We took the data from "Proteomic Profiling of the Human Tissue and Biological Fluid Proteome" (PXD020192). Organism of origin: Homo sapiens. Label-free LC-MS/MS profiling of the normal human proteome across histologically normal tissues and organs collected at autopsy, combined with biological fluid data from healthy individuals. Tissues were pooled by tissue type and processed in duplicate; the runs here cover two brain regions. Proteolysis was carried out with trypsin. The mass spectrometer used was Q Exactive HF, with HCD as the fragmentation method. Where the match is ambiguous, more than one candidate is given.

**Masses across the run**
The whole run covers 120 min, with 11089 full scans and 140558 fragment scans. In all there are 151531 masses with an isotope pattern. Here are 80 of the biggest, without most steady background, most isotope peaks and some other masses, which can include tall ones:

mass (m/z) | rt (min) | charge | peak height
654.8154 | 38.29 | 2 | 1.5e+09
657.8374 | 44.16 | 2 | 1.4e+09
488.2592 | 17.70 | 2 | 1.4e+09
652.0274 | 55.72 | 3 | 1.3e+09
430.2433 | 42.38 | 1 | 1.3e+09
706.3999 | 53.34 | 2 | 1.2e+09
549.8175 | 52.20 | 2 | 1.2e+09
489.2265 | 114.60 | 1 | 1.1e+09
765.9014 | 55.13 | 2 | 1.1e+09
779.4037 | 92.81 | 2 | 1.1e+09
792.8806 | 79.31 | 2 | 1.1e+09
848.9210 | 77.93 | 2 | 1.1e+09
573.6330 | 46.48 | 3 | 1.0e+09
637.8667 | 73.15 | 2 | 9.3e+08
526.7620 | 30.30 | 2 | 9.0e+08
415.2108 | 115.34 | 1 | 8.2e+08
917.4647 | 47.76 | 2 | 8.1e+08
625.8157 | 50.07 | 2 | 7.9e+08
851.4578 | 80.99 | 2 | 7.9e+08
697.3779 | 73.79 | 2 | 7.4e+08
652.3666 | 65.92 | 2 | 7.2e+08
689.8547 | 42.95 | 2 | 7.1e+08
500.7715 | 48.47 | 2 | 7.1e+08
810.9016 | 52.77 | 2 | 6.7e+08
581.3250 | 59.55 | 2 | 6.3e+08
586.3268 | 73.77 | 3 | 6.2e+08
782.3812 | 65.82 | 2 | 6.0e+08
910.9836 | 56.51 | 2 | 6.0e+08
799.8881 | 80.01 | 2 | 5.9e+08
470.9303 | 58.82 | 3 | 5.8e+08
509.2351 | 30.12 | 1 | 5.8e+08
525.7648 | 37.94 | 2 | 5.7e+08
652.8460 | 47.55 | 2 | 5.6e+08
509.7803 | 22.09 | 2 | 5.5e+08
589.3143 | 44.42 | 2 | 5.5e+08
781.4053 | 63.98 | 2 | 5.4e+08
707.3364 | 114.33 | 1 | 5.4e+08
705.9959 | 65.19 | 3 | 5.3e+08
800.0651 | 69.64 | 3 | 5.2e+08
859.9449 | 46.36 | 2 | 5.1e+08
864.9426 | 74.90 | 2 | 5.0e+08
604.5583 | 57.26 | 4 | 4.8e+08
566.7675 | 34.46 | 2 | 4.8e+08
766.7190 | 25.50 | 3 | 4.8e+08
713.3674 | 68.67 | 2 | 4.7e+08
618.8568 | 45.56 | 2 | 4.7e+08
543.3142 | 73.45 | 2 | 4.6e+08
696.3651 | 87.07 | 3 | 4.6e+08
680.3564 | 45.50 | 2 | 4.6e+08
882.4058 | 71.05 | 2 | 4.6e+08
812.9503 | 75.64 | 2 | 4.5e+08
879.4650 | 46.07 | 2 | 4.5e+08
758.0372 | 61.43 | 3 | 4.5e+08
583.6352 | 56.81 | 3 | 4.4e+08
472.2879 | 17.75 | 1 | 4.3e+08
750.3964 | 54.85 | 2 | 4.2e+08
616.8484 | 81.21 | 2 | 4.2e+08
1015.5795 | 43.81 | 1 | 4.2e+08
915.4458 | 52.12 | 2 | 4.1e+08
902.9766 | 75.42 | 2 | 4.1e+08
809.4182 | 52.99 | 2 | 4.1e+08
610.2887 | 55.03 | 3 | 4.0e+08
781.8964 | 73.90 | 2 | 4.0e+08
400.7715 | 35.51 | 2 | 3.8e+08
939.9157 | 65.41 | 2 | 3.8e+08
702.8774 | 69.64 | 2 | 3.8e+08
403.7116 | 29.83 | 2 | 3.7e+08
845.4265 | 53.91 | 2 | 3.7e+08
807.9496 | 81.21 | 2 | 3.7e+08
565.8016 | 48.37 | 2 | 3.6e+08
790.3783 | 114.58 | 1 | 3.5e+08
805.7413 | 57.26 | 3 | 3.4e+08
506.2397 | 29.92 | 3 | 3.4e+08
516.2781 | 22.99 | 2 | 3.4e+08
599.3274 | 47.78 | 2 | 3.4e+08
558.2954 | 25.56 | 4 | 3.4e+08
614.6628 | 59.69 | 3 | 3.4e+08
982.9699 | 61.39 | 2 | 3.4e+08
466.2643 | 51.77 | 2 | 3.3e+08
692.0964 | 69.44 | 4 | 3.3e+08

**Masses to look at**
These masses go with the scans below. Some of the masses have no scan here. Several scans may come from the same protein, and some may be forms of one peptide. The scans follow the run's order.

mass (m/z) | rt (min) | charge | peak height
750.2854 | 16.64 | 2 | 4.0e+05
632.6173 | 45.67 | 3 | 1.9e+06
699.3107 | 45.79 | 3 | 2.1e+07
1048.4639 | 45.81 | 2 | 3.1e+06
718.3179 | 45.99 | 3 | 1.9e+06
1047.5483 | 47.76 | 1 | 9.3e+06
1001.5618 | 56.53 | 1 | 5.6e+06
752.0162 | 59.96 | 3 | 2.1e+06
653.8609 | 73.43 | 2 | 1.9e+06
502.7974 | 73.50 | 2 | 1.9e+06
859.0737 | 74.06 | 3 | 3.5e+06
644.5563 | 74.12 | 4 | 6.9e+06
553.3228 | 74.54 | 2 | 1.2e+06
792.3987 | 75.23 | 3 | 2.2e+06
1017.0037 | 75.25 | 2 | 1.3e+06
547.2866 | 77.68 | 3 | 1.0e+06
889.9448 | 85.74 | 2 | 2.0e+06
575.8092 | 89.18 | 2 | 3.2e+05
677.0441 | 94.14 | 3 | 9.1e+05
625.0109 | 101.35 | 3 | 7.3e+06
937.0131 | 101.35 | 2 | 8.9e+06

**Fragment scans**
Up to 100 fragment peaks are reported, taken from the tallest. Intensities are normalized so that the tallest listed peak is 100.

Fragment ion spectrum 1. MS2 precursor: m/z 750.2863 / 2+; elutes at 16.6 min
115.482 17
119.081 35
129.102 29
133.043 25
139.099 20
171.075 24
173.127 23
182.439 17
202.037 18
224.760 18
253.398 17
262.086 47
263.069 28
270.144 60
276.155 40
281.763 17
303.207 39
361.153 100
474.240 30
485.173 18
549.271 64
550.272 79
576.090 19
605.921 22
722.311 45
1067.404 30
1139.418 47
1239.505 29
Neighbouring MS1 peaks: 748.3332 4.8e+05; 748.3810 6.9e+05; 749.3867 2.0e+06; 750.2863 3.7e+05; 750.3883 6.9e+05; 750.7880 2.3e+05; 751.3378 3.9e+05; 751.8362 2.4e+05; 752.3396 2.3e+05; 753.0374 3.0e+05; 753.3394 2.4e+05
Identified fragments:
m/z 276.155: y2 +EK
m/z 263.069: b2 +DM[Oxidation]
m/z 129.102: y1-H2O
m/z 133.043: imm. C(cam)
Best hit: DM[Oxidation]ASC[Carbamidomethyl]DINGEDEK
How sure: possible

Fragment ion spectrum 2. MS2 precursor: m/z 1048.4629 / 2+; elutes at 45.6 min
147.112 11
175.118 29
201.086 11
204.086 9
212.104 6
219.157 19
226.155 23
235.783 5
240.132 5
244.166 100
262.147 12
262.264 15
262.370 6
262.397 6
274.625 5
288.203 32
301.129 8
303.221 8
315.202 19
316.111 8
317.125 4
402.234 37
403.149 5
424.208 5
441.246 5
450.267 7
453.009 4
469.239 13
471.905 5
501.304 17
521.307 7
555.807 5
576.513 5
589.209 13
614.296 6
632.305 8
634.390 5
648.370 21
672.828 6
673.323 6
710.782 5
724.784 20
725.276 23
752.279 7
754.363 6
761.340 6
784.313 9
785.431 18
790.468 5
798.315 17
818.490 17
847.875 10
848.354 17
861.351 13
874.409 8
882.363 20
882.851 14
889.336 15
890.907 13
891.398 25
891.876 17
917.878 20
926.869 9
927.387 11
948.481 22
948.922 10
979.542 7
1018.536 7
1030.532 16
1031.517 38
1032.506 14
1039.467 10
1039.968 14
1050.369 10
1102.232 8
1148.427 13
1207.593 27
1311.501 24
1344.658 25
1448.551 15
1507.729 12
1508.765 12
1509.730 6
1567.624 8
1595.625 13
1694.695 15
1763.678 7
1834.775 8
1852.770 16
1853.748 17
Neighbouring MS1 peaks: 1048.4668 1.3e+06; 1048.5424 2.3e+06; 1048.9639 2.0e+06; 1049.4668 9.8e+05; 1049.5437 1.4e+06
Identified fragments:
m/z 147.112: y1 +K
m/z 244.166: y2 +P
m/z 315.202: y3 +A
m/z 402.234: y4 +S
m/z 501.304: y5 +V
m/z 648.370: y6 +F
m/z 785.431: y7 +H
m/z 948.481: y8 +Y
m/z 1207.593: y10 +C[Carbamidomethyl]V
m/z 1344.658: y11 +H
m/z 672.828: y11^2
m/z 1507.729: y12 +Y
m/z 754.363: y12^2
m/z 890.907: y15^2 +SGE
m/z 201.086: b2 +AE
m/z 316.111: b3 +D
m/z 403.149: b4 +S
m/z 589.209: b6 +GE
m/z 752.279: b7 +Y
m/z 889.336: b8 +H
m/z 1148.427: b10 +C[Carbamidomethyl]V
m/z 1311.501: b11 +Y
m/z 1448.551: b12 +H
m/z 724.784: b12^2
m/z 1595.625: b13 +F
m/z 798.315: b13^2
m/z 1694.695: b14 +V
m/z 1852.770: b16 +SA
m/z 926.869: b16^2
m/z 226.155: y2-H2O
m/z 1030.532: y9-NH3
m/z 882.363: b15-H2O^2
m/z 1834.775: b16-H2O
m/z 917.878: b16-H2O^2
m/z 1567.624: a13
m/z 1039.467: precursor-H2O^2
m/z 301.129: YH internal
m/z 673.323: y11^2 isotope
m/z 1039.968: precursor-H2O^2 isotope
Best hit: AEDSGEYHC[Carbamidomethyl]VYHFVSAPK
How sure: confident

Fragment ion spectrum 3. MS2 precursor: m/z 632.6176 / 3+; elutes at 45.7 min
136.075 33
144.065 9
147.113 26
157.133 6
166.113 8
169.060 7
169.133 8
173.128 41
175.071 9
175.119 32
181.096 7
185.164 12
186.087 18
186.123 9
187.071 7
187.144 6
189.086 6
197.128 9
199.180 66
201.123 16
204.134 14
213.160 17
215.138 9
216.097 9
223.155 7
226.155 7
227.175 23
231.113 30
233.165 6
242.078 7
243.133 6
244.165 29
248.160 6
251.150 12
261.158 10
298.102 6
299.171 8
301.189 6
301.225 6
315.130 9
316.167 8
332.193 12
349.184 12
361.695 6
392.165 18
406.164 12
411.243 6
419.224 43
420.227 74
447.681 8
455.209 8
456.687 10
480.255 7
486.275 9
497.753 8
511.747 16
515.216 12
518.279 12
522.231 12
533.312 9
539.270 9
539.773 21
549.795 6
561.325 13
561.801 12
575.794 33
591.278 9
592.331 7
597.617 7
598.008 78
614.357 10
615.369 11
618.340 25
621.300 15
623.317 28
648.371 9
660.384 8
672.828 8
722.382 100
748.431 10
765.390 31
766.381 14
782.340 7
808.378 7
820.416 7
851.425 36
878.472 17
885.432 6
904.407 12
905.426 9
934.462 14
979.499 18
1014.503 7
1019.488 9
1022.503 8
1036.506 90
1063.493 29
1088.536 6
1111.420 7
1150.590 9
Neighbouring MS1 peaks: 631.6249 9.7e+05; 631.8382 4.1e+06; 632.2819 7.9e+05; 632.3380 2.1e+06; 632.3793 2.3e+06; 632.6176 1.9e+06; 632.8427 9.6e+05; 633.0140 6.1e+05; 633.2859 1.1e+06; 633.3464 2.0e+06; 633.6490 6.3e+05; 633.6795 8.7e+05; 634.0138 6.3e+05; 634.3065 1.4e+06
Against scan 2, the neutral mass is about 200.08 Da lighter. Shared peaks include scan 2's y1, y2, y6 and y11^2. Moved by the same mass: scan 2's b11 to 1111.420 (b9 here).
Identified fragments:
m/z 147.113: y1 +K
m/z 244.165: y2 +P
m/z 648.371: y6
m/z 672.828: y11^2
m/z 1111.420: b9
m/z 226.155: y2-H2O
m/z 242.078: b3-H2O
m/z 175.071: a2
m/z 136.075: imm. Y
Best hit: DSGEYHC[Carbamidomethyl]VYHFVSAPK
How sure: possible
Lower-ranked matches: ISDNGPYEC[Carbamidomethyl]HVGIYDR selected as M+1 - unlikely
The fragments do not clearly separate these candidates.

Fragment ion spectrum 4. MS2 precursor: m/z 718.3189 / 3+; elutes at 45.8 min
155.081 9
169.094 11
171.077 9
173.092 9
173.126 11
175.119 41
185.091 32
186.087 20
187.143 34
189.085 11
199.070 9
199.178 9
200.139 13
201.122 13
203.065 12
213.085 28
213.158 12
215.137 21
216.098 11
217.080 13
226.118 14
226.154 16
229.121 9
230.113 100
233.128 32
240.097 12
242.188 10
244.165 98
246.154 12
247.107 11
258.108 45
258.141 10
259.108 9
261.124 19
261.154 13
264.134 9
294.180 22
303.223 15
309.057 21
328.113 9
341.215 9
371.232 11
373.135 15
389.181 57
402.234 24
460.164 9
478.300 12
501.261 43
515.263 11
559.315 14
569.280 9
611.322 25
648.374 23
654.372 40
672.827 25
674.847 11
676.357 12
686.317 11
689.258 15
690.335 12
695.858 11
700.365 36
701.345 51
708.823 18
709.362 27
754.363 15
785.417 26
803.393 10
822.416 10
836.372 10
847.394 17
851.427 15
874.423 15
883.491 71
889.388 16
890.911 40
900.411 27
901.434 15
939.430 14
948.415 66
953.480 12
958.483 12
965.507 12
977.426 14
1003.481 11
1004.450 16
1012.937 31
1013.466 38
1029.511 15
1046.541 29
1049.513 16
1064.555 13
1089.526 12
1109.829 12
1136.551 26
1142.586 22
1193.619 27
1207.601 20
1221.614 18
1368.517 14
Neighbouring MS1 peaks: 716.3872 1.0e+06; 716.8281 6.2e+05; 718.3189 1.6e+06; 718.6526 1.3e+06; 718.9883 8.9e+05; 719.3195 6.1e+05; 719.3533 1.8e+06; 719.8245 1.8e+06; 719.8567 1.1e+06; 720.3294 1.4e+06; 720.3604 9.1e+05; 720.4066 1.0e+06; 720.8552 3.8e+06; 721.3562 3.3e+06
Relative to scan 2, this peptide measures about 57.02 Da heavier. Shared peaks include that scan's y2, y4, y6, y7, y10, y11^2, y12^2 and y15^2. Shifted by that mass: scan 2's b2 to 258.108, b3 to 373.135, b4 to 460.164, b11 to 1368.517.
Identified fragments:
m/z 244.165: y2 +PK
m/z 402.234: y4 +SA
m/z 648.374: y6 +FV
m/z 785.417: y7 +H
m/z 1207.601: y10 +C[Carbamidomethyl]VY
m/z 672.827: y11^2 +H
m/z 754.363: y12^2 +Y
m/z 847.394: y14^2 +GE
m/z 890.911: y15^2 +S
m/z 948.415: y16^2 +D
m/z 1012.937: y17^2 +E
m/z 258.108: b2 +[Carbamidomethyl]-AE
m/z 373.135: b3 +D
m/z 460.164: b4 +S
m/z 1368.517: b11
m/z 226.154: y2-H2O
m/z 939.430: y16-H2O^2
m/z 240.097: b2-H2O
m/z 230.113: a2
Best hit: [Carbamidomethyl]-AEDSGEYHC[Carbamidomethyl]VYHFVSAPK
How sure: likely
Lower-ranked matches: AE[Carbamidomethyl]DSGEYHC[Carbamidomethyl]VYHFVSAPK - unlikely
The site of the modification is ambiguous.

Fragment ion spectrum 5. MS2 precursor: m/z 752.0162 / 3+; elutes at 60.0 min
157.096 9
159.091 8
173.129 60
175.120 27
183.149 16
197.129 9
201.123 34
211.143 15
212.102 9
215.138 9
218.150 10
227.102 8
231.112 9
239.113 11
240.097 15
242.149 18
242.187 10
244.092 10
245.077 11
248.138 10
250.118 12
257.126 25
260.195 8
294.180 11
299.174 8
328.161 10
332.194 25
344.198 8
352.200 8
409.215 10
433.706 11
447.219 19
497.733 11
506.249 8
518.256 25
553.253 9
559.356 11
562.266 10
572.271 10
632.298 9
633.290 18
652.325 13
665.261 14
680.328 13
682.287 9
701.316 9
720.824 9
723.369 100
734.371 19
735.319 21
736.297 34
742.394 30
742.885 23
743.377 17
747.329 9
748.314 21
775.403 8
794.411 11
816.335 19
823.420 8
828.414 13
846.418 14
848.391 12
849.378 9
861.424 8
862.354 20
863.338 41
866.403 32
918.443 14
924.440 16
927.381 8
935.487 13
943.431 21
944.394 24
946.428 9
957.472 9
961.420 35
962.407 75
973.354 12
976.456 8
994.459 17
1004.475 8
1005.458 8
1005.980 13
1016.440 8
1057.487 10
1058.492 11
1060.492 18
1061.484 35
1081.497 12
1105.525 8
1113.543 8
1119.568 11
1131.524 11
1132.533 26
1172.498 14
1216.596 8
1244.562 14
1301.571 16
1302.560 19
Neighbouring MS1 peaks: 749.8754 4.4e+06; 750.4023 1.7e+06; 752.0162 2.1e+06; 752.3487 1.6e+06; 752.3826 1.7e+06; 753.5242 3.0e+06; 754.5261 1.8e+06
Identified fragments:
m/z 218.150: y2 +AK
m/z 332.194: y3 +N
m/z 447.219: y4 +N[Deamidated]
m/z 518.256: y5 +A
m/z 633.290: y6 +D
m/z 748.314: y7 +D
m/z 863.338: y8 +D
m/z 962.407: y9 +V
m/z 1061.484: y10 +V
m/z 1132.533: y11 +A
m/z 682.287: b5
m/z 866.403: b7 +AL
m/z 994.459: b8 +Q
m/z 201.123: y2-NH3
m/z 944.394: y9-H2O
m/z 665.261: b5-NH3
m/z 735.319: b6-H2O
m/z 736.297: b6-NH3
m/z 848.391: b7-H2O
m/z 849.378: b7-NH3
m/z 976.456: b8-H2O
m/z 248.138: a2
m/z 299.174: QAV internal
m/z 328.161: QQA internal
Best hit: QFYDQALQQAVVDDDAN[Deamidated]NAK
How sure: probable
Lower-ranked matches: QFYDQALQQAVVDDDANN[Deamidated]AK - unlikely
The site of the modification is ambiguous.

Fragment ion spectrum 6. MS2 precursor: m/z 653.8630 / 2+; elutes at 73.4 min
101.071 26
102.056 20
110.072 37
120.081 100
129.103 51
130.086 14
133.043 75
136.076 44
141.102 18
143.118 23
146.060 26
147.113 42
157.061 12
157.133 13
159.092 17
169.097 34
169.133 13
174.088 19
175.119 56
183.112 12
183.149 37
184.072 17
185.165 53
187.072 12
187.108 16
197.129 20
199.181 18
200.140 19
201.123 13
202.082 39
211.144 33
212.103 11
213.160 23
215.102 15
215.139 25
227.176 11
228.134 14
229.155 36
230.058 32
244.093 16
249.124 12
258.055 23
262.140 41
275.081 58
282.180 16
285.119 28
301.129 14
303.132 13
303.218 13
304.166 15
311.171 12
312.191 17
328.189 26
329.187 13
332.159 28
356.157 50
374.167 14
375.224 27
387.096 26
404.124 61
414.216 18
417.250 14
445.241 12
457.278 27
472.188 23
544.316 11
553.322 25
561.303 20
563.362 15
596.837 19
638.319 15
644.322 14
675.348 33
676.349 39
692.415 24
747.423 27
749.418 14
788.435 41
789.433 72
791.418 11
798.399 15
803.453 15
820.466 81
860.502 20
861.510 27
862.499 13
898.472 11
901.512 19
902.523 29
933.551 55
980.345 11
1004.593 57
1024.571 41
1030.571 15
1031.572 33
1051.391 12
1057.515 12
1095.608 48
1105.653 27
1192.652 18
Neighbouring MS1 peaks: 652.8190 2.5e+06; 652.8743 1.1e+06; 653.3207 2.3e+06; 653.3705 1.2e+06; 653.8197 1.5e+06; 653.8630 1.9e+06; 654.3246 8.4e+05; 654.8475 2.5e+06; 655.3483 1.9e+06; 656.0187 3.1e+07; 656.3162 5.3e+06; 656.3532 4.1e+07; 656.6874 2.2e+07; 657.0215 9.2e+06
Identified fragments:
m/z 175.119: y1 +R
m/z 303.218: y2 +K
m/z 563.362: y4 +LF
m/z 692.415: y5 +E
m/z 820.466: y6 +Q
m/z 933.551: y7 +I
m/z 1004.593: y8 +A
m/z 1105.653: y9 +T
m/z 553.322: y9^2
m/z 1192.652: y10 +S
m/z 596.837: y10^2
m/z 202.082: b2 +NS
m/z 303.132: b3 +T
m/z 374.167: b4 +A
m/z 803.453: y6-NH3
m/z 544.316: y9-H2O^2
m/z 184.072: b2-H2O
m/z 285.119: b3-H2O
m/z 356.157: b4-H2O
m/z 174.088: a2
m/z 101.071: imm. Q
m/z 102.056: imm. E
m/z 120.081: imm. F
Best hit: NSTAIQELFKR
How sure: confident

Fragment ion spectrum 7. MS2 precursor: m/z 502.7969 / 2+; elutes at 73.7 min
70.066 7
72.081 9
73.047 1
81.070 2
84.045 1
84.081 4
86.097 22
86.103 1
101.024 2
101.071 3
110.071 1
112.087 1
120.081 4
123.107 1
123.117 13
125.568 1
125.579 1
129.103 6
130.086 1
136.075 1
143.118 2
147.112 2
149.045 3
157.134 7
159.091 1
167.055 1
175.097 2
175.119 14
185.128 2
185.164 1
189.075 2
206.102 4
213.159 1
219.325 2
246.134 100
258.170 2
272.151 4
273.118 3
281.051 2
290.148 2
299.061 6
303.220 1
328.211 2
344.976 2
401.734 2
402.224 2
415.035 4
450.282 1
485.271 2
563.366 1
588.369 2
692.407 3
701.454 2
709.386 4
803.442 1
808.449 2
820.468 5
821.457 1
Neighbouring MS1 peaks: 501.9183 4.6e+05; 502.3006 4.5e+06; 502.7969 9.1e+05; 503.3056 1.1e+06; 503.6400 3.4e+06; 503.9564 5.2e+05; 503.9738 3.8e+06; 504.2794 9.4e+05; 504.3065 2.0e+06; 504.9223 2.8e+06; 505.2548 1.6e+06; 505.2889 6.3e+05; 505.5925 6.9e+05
Against scan 6, the neutral mass is about 302.13 Da lighter. Recurring here: that scan's y1, y4, y5 and y6.
Identified fragments:
m/z 175.119: y1 +R
m/z 450.282: y3 +FK
m/z 563.366: y4 +L
m/z 692.407: y5 +E
m/z 820.468: y6 +Q
m/z 185.128: b2 +AI
m/z 803.442: y6-NH3
m/z 401.734: y6-H2O^2
m/z 402.224: y6-NH3^2
m/z 157.134: a2
m/z 84.045: imm. E-H2O
m/z 84.081: imm. K-NH3
m/z 86.097: imm. L/I
m/z 101.071: imm. Q
m/z 112.087: imm. R-NH3
m/z 120.081: imm. F
Best hit: AIQELFKR
How sure: probable

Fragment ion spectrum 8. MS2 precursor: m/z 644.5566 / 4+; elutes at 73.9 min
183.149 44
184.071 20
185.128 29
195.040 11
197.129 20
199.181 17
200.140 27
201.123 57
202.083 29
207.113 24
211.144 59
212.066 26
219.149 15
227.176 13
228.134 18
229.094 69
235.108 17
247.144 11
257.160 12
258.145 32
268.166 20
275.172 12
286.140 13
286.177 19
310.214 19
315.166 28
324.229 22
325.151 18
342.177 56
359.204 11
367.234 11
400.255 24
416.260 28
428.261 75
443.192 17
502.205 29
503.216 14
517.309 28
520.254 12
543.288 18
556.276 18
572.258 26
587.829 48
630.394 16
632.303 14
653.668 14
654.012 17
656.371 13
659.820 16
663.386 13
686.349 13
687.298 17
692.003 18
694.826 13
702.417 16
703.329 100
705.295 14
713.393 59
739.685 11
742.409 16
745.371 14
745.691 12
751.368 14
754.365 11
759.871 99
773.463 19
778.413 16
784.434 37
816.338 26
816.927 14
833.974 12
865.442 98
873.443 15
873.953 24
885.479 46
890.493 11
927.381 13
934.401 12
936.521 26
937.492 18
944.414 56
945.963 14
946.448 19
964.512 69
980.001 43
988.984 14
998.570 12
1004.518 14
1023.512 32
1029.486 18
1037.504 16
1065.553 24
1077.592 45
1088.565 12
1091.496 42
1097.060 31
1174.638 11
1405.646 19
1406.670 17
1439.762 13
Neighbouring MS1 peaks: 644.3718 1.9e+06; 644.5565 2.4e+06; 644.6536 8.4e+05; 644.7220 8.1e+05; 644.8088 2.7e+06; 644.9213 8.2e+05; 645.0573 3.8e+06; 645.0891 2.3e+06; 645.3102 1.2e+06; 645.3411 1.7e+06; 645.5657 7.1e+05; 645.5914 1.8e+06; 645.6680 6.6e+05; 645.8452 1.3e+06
Identified fragments:
m/z 275.172: y2 +QK
m/z 572.258: y4 +C[Carbamidomethyl]H
m/z 687.298: y5 +D
m/z 816.338: y6 +E
m/z 944.414: y7 +K
m/z 1091.496: y8 +F
m/z 659.820: y10^2 +NL
m/z 1405.646: y11 +S
m/z 703.329: y11^2
m/z 759.871: y12^2 +I
m/z 873.443: y14^2 +NI
m/z 988.984: y17^2 +SGS
m/z 1037.504: y18^2 +P
m/z 692.003: y18^3
m/z 229.094: b2 +NN
m/z 342.177: b3 +L
m/z 502.205: b4 +C[Carbamidomethyl]
m/z 257.160: y2-H2O
m/z 258.145: y2-NH3
m/z 694.826: y11-NH3^2
m/z 751.368: y12-NH3^2
m/z 212.066: b2-NH3
m/z 325.151: b3-NH3
m/z 927.381: b9-NH3
m/z 315.166: SNI internal
m/z 443.192: PSGSN internal
m/z 556.276: PSGSNI internal
Best hit: NNLC[Carbamidomethyl]PSGSNIISNLFKEDC[Carbamidomethyl]HQK
How sure: confident
Probably mixed in: AC[Carbamidomethyl]GDSTLTQITAGLDPVGR, 3+, precursor 644.65. Ions: y4 428.261, y5 543.288, y6 656.371, y7 713.393, y8 784.434, y9 885.479

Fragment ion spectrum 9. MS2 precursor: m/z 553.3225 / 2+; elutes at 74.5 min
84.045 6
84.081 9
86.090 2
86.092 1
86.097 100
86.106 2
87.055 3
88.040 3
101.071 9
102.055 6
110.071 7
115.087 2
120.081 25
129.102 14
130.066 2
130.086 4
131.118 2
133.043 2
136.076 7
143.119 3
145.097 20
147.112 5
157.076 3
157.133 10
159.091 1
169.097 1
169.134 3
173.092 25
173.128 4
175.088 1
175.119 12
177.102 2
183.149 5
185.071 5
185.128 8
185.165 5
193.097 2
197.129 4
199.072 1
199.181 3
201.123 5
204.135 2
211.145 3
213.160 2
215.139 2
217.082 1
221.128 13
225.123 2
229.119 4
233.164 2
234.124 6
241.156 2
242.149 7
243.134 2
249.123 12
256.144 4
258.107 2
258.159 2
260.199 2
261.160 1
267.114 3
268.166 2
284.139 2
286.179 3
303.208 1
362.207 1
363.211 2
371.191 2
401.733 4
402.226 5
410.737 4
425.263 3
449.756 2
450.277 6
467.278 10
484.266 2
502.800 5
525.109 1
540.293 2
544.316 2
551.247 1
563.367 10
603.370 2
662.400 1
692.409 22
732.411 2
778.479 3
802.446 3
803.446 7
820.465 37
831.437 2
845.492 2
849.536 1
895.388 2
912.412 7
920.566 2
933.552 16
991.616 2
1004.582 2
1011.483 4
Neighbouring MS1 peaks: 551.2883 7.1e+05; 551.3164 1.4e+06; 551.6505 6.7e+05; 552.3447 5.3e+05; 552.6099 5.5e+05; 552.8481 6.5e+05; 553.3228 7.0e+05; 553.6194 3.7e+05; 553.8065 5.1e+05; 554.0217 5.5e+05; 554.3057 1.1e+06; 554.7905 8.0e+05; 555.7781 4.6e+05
Compared with scan 7, the neutral mass is about 101.05 Da heavier. Recurring here: that scan's y1, y3, y4, y5 and y6. Moved by the same mass: that scan's b2 to 286.179 (b3 here).
Identified fragments:
m/z 175.119: y1 +R
m/z 450.277: y3 +FK
m/z 563.367: y4 +L
m/z 692.409: y5 +E
m/z 820.465: y6 +Q
m/z 410.737: y6^2
m/z 933.552: y7 +I
m/z 467.278: y7^2
m/z 1004.582: y8 +A
m/z 502.800: y8^2
m/z 173.092: b2 +TA
m/z 286.179: b3 +I
m/z 803.446: y6-NH3
m/z 401.733: y6-H2O^2
m/z 402.226: y6-NH3^2
m/z 268.166: b3-H2O
m/z 145.097: a2
m/z 544.316: precursor-H2O^2
m/z 157.133: AI-CO internal
m/z 185.128: AI internal
m/z 215.139: EL-CO internal
m/z 225.123: EL-H2O internal
m/z 233.164: LF-CO internal
m/z 242.149: IQ internal
m/z 243.134: EL internal
m/z 258.107: QE internal
m/z 261.160: LF internal
m/z 371.191: IQE internal
m/z 84.045: imm. E-H2O
m/z 84.081: imm. K-NH3
m/z 86.097: imm. L/I
m/z 101.071: imm. Q
m/z 102.055: imm. E
m/z 120.081: imm. F
Best hit: TAIQELFKR
How sure: confident

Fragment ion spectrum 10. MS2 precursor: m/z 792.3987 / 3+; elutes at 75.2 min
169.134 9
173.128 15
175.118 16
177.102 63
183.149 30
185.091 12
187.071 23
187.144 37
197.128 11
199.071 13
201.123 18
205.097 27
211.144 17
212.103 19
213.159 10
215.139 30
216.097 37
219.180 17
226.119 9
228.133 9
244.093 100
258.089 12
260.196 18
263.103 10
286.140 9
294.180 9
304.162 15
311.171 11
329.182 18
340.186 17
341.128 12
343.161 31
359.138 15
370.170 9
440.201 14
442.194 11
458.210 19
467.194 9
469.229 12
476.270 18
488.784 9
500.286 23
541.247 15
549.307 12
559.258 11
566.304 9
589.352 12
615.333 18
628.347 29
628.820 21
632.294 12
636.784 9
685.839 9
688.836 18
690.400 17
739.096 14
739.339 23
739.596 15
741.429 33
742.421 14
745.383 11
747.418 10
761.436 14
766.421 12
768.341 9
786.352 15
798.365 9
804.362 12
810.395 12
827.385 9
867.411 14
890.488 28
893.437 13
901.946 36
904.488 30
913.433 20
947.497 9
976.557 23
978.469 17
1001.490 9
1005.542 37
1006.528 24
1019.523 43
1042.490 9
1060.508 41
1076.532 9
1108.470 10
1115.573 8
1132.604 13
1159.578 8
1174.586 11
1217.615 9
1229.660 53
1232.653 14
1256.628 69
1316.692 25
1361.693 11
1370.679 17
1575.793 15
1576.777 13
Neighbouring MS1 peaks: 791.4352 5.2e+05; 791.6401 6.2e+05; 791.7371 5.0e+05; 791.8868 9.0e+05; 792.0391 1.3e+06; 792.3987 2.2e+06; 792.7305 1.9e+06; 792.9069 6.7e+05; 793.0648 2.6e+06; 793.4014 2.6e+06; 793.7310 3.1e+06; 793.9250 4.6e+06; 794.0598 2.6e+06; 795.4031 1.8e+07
Identified fragments:
m/z 260.196: y2 +LK
m/z 476.270: y4 +SE
m/z 589.352: y5 +L
m/z 690.400: y6 +T
m/z 761.436: y7 +A
m/z 890.488: y8 +E
m/z 1019.523: y9 +E
m/z 1132.604: y10 +L
m/z 1229.660: y11 +P
m/z 615.333: y11^2
m/z 1316.692: y12 +S
m/z 1575.793: y15 +TSA
m/z 244.093: b2 +[Carbamidomethyl]-GE
m/z 343.161: b3 +V
m/z 1115.573: y10-NH3
m/z 216.097: a2
m/z 340.186: PLE internal
m/z 341.128: PC[Carbamidomethyl]T-H2O internal
m/z 359.138: PC[Carbamidomethyl]T internal
m/z 469.229: PLEE internal
Best hit: [Carbamidomethyl]-GEVPC[Carbamidomethyl]TVTSASPLEEATLSELK
How sure: likely

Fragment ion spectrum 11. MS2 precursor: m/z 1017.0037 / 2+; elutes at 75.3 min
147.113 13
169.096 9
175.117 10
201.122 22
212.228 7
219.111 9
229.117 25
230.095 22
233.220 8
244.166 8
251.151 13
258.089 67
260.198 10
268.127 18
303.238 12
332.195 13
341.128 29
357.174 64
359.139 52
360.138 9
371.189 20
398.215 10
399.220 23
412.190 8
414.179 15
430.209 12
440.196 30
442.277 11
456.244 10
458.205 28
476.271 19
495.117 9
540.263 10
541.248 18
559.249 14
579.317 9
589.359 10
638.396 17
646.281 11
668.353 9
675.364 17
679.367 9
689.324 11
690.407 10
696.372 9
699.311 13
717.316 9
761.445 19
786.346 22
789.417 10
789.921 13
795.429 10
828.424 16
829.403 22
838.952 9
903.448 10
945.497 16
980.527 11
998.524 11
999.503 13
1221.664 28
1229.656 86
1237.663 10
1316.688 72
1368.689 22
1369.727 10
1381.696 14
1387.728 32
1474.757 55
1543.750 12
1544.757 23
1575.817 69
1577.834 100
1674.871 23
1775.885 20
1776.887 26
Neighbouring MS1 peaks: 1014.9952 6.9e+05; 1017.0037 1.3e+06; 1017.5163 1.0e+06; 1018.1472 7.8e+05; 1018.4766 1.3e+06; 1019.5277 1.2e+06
Identified fragments:
m/z 147.113: y1 +K
m/z 260.198: y2 +L
m/z 476.271: y4 +SE
m/z 589.359: y5 +L
m/z 690.407: y6 +T
m/z 761.445: y7 +A
m/z 1229.656: y11
m/z 1316.688: y12 +S
m/z 1387.728: y13 +A
m/z 1474.757: y14 +S
m/z 1575.817: y15 +T
m/z 1674.871: y16 +V
m/z 258.089: b2 +PC[Carbamidomethyl]
m/z 359.139: b3 +T
m/z 458.205: b4 +V
m/z 559.249: b5 +T
m/z 646.281: b6 +S
m/z 717.316: b7 +A
m/z 1369.727: y13-H2O
m/z 341.128: b3-H2O
m/z 440.196: b4-H2O
m/z 541.248: b5-H2O
m/z 699.311: b7-H2O
m/z 786.346: b8-H2O
m/z 230.095: a2
m/z 430.209: a4
m/z 689.324: a7
m/z 201.122: TV internal
m/z 540.263: PLEEA internal
Best hit: PC[Carbamidomethyl]TVTSASPLEEATLSELK
How sure: confident

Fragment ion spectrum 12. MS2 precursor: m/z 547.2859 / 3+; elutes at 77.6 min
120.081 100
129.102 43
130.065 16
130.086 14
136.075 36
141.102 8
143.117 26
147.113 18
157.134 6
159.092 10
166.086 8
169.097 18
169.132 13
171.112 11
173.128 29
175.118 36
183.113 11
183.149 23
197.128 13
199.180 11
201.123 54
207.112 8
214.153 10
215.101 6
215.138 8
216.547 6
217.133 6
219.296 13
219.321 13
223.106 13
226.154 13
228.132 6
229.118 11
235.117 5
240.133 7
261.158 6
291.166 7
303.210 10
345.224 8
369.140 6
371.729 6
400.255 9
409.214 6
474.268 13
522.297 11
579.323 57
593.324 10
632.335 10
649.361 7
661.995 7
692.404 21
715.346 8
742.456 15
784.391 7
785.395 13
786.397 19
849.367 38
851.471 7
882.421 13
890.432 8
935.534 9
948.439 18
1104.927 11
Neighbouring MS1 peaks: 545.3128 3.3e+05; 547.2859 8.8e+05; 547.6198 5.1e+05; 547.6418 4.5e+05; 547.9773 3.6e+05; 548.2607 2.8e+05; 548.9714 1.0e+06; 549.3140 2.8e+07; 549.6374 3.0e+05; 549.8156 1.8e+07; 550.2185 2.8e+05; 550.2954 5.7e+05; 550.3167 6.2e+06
Identified fragments:
m/z 175.118: y1 +R
m/z 409.214: y3 +SF
m/z 522.297: y4 +L
m/z 579.323: y5 +G
m/z 692.404: y6 +L
m/z 632.335: y11^2
m/z 849.367: b7
m/z 948.439: b8 +V
m/z 120.081: imm. F
m/z 136.075: imm. Y
Best hit: YGREDLDVLGLSFR
How sure: probable

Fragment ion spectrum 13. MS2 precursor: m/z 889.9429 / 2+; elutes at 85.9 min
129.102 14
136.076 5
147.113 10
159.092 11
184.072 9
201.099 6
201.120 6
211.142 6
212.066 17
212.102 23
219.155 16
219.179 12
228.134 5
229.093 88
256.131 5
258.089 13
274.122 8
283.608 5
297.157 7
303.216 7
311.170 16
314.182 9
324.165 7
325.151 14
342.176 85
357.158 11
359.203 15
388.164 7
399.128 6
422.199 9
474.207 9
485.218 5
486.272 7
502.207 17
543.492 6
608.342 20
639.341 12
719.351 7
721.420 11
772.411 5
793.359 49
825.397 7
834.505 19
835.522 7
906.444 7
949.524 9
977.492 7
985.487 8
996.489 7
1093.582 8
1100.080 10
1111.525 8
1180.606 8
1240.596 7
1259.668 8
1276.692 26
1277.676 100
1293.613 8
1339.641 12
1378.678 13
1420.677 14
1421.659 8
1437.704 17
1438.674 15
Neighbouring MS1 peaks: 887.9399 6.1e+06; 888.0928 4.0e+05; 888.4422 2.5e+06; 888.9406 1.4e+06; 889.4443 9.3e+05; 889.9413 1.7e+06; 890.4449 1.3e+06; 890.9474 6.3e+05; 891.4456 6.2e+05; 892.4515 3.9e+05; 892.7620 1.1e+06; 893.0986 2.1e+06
Compared with scan 8, the neutral mass is about 796.33 Da lighter. Shared peaks include that scan's b2, b3 and b4. Shifted by that mass, divided by the ion's charge: that scan's y18^2 to 639.341 (y12^2 here).
Identified fragments:
m/z 147.113: y1 +K
m/z 608.342: y5
m/z 721.420: y6 +I
m/z 834.505: y7 +I
m/z 949.524: y8 +N[Deamidated]
m/z 1093.582: y10 +GS
m/z 1180.606: y11 +S
m/z 1277.676: y12 +P
m/z 639.341: y12^2
m/z 1437.704: y13 +C[Carbamidomethyl]
m/z 719.351: y13^2
m/z 229.093: b2 +NN
m/z 342.176: b3 +L
m/z 502.207: b4 +C[Carbamidomethyl]
m/z 129.102: y1-H2O
m/z 1259.668: y12-H2O
m/z 1420.677: y13-NH3
m/z 212.066: b2-NH3
m/z 324.165: b3-H2O
m/z 325.151: b3-NH3
m/z 201.099: a2
m/z 314.182: a3
m/z 228.134: NL internal
m/z 258.089: C[Carbamidomethyl]P internal
m/z 274.122: LC[Carbamidomethyl] internal
m/z 388.164: NLC[Carbamidomethyl] internal
m/z 485.218: NLC[Carbamidomethyl]P internal
Best hit: NNLC[Carbamidomethyl]PSGSN[Deamidated]IISNLFK
How sure: confident

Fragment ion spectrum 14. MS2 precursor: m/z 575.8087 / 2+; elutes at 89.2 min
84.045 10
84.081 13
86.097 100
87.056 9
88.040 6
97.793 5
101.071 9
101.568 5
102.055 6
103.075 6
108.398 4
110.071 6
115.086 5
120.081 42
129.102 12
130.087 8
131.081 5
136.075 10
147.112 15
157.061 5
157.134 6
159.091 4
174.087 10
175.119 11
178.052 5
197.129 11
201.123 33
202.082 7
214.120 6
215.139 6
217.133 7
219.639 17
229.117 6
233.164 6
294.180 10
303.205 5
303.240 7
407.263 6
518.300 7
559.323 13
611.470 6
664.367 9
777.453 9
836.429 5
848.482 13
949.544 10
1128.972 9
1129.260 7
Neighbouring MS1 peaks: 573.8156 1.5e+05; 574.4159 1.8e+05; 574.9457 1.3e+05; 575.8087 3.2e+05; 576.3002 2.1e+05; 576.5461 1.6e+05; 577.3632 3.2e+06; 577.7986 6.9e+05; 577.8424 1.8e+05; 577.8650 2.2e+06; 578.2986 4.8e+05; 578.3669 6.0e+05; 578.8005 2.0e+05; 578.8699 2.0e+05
Relative to scan 6, this peptide measures about 156.11 Da lighter. The peaks in common include scan 6's b2. Shifted by that mass: scan 6's y2 to 147.112 (y1 here), y4 to 407.263 (y3 here), y6 to 664.367 (y5 here), y7 to 777.453 (y6 here), y8 to 848.482 (y7 here).
Identified fragments:
m/z 147.112: y1 +K
m/z 294.180: y2 +F
m/z 407.263: y3 +L
m/z 664.367: y5 +QE
m/z 777.453: y6 +I
m/z 848.482: y7 +A
m/z 949.544: y8 +T
m/z 202.082: b2 +NS
m/z 129.102: y1-H2O
m/z 130.087: y1-NH3
m/z 518.300: y4-H2O
m/z 87.056: a1
m/z 174.087: a2
m/z 84.045: imm. E-H2O
m/z 84.081: imm. K-NH3
m/z 86.097: imm. L/I
m/z 101.071: imm. Q
m/z 102.055: imm. E
m/z 120.081: imm. F
Best hit: NSTAIQELFK
How sure: confident

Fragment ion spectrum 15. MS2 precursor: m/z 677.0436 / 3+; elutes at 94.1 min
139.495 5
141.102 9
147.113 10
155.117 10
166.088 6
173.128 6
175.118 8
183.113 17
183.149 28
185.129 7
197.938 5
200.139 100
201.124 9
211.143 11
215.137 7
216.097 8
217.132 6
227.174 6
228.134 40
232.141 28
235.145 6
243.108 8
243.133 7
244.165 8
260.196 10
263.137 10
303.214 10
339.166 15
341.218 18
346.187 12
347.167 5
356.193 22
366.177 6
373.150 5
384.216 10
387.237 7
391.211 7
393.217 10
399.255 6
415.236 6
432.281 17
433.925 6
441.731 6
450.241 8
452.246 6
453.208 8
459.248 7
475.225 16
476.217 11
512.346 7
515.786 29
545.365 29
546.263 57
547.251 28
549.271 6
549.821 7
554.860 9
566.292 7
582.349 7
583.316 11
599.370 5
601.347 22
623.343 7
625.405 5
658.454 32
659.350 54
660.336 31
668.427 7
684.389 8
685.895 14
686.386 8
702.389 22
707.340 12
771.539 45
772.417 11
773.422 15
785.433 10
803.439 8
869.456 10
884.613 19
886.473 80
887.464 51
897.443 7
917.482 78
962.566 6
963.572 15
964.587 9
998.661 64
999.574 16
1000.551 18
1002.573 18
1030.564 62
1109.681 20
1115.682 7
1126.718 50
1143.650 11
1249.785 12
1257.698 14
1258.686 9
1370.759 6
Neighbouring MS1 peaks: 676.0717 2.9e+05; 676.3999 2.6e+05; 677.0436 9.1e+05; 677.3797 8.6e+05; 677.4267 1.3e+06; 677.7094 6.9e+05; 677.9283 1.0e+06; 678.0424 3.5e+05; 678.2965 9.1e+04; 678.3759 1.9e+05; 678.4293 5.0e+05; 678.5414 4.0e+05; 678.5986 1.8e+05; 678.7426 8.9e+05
Identified fragments:
m/z 175.118: y1 +R
m/z 232.141: y2 +G
m/z 346.187: y3 +N
m/z 475.225: y4 +E
m/z 546.263: y5 +A
m/z 659.350: y6 +L
m/z 772.417: y7 +L
m/z 886.473: y8 +N
m/z 999.574: y9 +I
m/z 391.211: b3 +RFS
m/z 601.347: b5 +PL
m/z 702.389: b6 +T
m/z 803.439: b7 +T
m/z 917.482: b8 +N
m/z 459.248: b8^2
m/z 1030.564: b9 +L
m/z 515.786: b9^2
m/z 1143.650: b10 +I
m/z 1257.698: b11 +N
m/z 1370.759: b12 +L
m/z 685.895: b12^2
m/z 869.456: y8-NH3
m/z 684.389: b6-H2O
m/z 785.433: b7-H2O
m/z 393.217: b7-H2O^2
m/z 450.241: b8-H2O^2
m/z 1002.573: a9
m/z 341.218: NLI internal
Best hit: RFSPLTTNLINLLAENGR
How sure: confident

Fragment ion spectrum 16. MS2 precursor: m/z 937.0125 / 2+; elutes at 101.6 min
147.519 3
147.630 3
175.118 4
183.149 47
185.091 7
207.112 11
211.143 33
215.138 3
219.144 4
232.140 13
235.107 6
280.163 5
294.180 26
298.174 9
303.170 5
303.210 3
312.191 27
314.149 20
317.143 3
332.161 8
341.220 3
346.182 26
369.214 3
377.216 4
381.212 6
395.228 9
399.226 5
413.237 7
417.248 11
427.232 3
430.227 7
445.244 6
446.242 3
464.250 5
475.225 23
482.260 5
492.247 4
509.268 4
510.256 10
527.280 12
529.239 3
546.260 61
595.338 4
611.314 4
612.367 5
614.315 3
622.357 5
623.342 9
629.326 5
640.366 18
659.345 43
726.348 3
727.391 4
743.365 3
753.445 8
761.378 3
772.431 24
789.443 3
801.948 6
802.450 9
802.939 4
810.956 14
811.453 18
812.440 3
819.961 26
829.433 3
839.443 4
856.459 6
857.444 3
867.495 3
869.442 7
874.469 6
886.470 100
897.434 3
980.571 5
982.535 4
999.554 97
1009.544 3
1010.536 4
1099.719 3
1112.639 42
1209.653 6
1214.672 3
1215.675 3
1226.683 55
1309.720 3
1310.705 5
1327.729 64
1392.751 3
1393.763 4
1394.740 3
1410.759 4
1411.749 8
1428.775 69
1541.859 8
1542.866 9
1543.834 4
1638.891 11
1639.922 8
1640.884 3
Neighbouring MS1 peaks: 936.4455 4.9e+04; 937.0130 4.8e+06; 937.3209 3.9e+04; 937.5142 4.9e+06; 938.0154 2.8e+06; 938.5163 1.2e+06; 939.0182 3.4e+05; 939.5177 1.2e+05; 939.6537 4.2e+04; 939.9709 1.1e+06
Against scan 15, the neutral mass is about 156.10 Da lighter. Recurring here: scan 15's y2, y3, y4, y5, y6, y7, y8 and y9. Shifted by that mass: scan 15's b3 to 235.107 (b2 here), b5 to 445.244 (b4 here), b8 to 761.378 (b7 here), b9 to 874.469 (b8 here), b12 to 1214.672 (b11 here).
Identified fragments:
m/z 175.118: y1 +R
m/z 232.140: y2 +G
m/z 346.182: y3 +N
m/z 475.225: y4 +E
m/z 546.260: y5 +A
m/z 659.345: y6 +L
m/z 772.431: y7 +L
m/z 886.470: y8 +N
m/z 999.554: y9 +I
m/z 1112.639: y10 +L
m/z 1226.683: y11 +N
m/z 1327.729: y12 +T
m/z 1428.775: y13 +T
m/z 1541.859: y14 +L
m/z 819.961: y15^2 +P
m/z 235.107: b2 +FS
m/z 332.161: b3 +P
m/z 445.244: b4 +L
m/z 761.378: b7 +TTN
m/z 874.469: b8 +L
m/z 1214.672: b11 +INL
m/z 529.239: y5-NH3
m/z 869.442: y8-NH3
m/z 982.535: y9-NH3
m/z 1209.653: y11-NH3
m/z 1309.720: y12-H2O
m/z 1310.705: y12-NH3
m/z 1410.759: y13-H2O
m/z 1411.749: y13-NH3
m/z 810.956: y15-H2O^2
m/z 811.453: y15-NH3^2
m/z 314.149: b3-H2O
m/z 427.232: b4-H2O
m/z 629.326: b6-H2O
m/z 743.365: b7-H2O
m/z 856.459: b8-H2O
m/z 857.444: b8-NH3
m/z 207.112: a2
m/z 417.248: a4
m/z 183.149: PL-CO internal
m/z 185.091: SP internal
m/z 211.143: PL internal
m/z 215.138: LT internal
m/z 280.163: SPL-H2O internal
m/z 294.180: PLT-H2O internal
m/z 298.174: SPL internal
m/z 312.191: PLT internal
m/z 317.143: TTN internal
m/z 341.220: NLI internal
m/z 413.237: PLTT internal
m/z 430.227: LTTN internal
m/z 527.280: PLTTN internal
m/z 640.366: PLTTNL internal
m/z 1215.675: b11 isotope
m/z 1542.866: y14 isotope
Best hit: FSPLTTNLINLLAENGR
How sure: confident

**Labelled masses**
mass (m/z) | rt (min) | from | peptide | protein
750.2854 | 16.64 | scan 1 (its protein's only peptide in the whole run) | DM[Oxidation]ASC[Carbamidomethyl]DINGEDEK (uncertain) | SOCS6, if the peptide is right (rests on one peptide)
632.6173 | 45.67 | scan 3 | DSGEYHC[Carbamidomethyl]VYHFVSAPK (uncertain) | NPTN, if the peptide is right
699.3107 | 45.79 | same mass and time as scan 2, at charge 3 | AEDSGEYHC[Carbamidomethyl]VYHFVSAPK | NPTN
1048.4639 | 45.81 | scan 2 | AEDSGEYHC[Carbamidomethyl]VYHFVSAPK | NPTN
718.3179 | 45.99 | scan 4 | [Carbamidomethyl]-AEDSGEYHC[Carbamidomethyl]VYHFVSAPK (uncertain) | NPTN, if the peptide is right
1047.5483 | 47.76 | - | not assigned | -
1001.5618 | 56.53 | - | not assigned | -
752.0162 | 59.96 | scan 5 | QFYDQALQQAVVDDDAN[Deamidated]NAK (site uncertain) | CD81
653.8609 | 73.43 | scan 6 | NSTAIQELFKR | TUBB4A (or a close relative)
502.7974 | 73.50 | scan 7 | AIQELFKR | TUBB4A (or a close relative)
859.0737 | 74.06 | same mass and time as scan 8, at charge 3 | NNLC[Carbamidomethyl]PSGSNIISNLFKEDC[Carbamidomethyl]HQK | CD81
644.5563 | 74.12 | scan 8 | NNLC[Carbamidomethyl]PSGSNIISNLFKEDC[Carbamidomethyl]HQK | CD81
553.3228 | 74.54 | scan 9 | TAIQELFKR | TUBB4A (or a close relative)
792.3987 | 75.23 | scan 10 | [Carbamidomethyl]-GEVPC[Carbamidomethyl]TVTSASPLEEATLSELK (uncertain) | ATP5PO, if the peptide is right
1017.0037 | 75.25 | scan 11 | PC[Carbamidomethyl]TVTSASPLEEATLSELK | ATP5PO
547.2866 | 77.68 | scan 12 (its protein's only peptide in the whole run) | YGREDLDVLGLSFR | ARRB2 (rests on one peptide)
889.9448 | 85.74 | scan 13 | NNLC[Carbamidomethyl]PSGSN[Deamidated]IISNLFK | CD81
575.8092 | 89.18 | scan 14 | NSTAIQELFK | TUBB4A (or a close relative)
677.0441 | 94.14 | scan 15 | RFSPLTTNLINLLAENGR | ATP5PO
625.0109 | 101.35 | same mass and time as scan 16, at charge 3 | FSPLTTNLINLLAENGR | ATP5PO
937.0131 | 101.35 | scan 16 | FSPLTTNLINLLAENGR | ATP5PO

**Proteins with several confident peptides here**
- Scans 5, 8 and 13: 3 peptides of CD81 antigen (CD81, P60033). These scans cover residues 125-144 and 172-193 of its 236 residues.
- Scans 6, 7, 9 and 14: 4 peptides of Tubulin beta-4A chain (TUBB4A, P04350). These scans cover residues 370-380 of its 444 residues. Each could also come from a close relative.
- Scans 11, 15 and 16: 3 peptides of ATP synthase peripheral stalk subunit OSCP, mitochondrial (ATP5PO, P48047). These scans cover residues 100-117 and 140-158 of its 213 residues. Scan 10 may belong here too.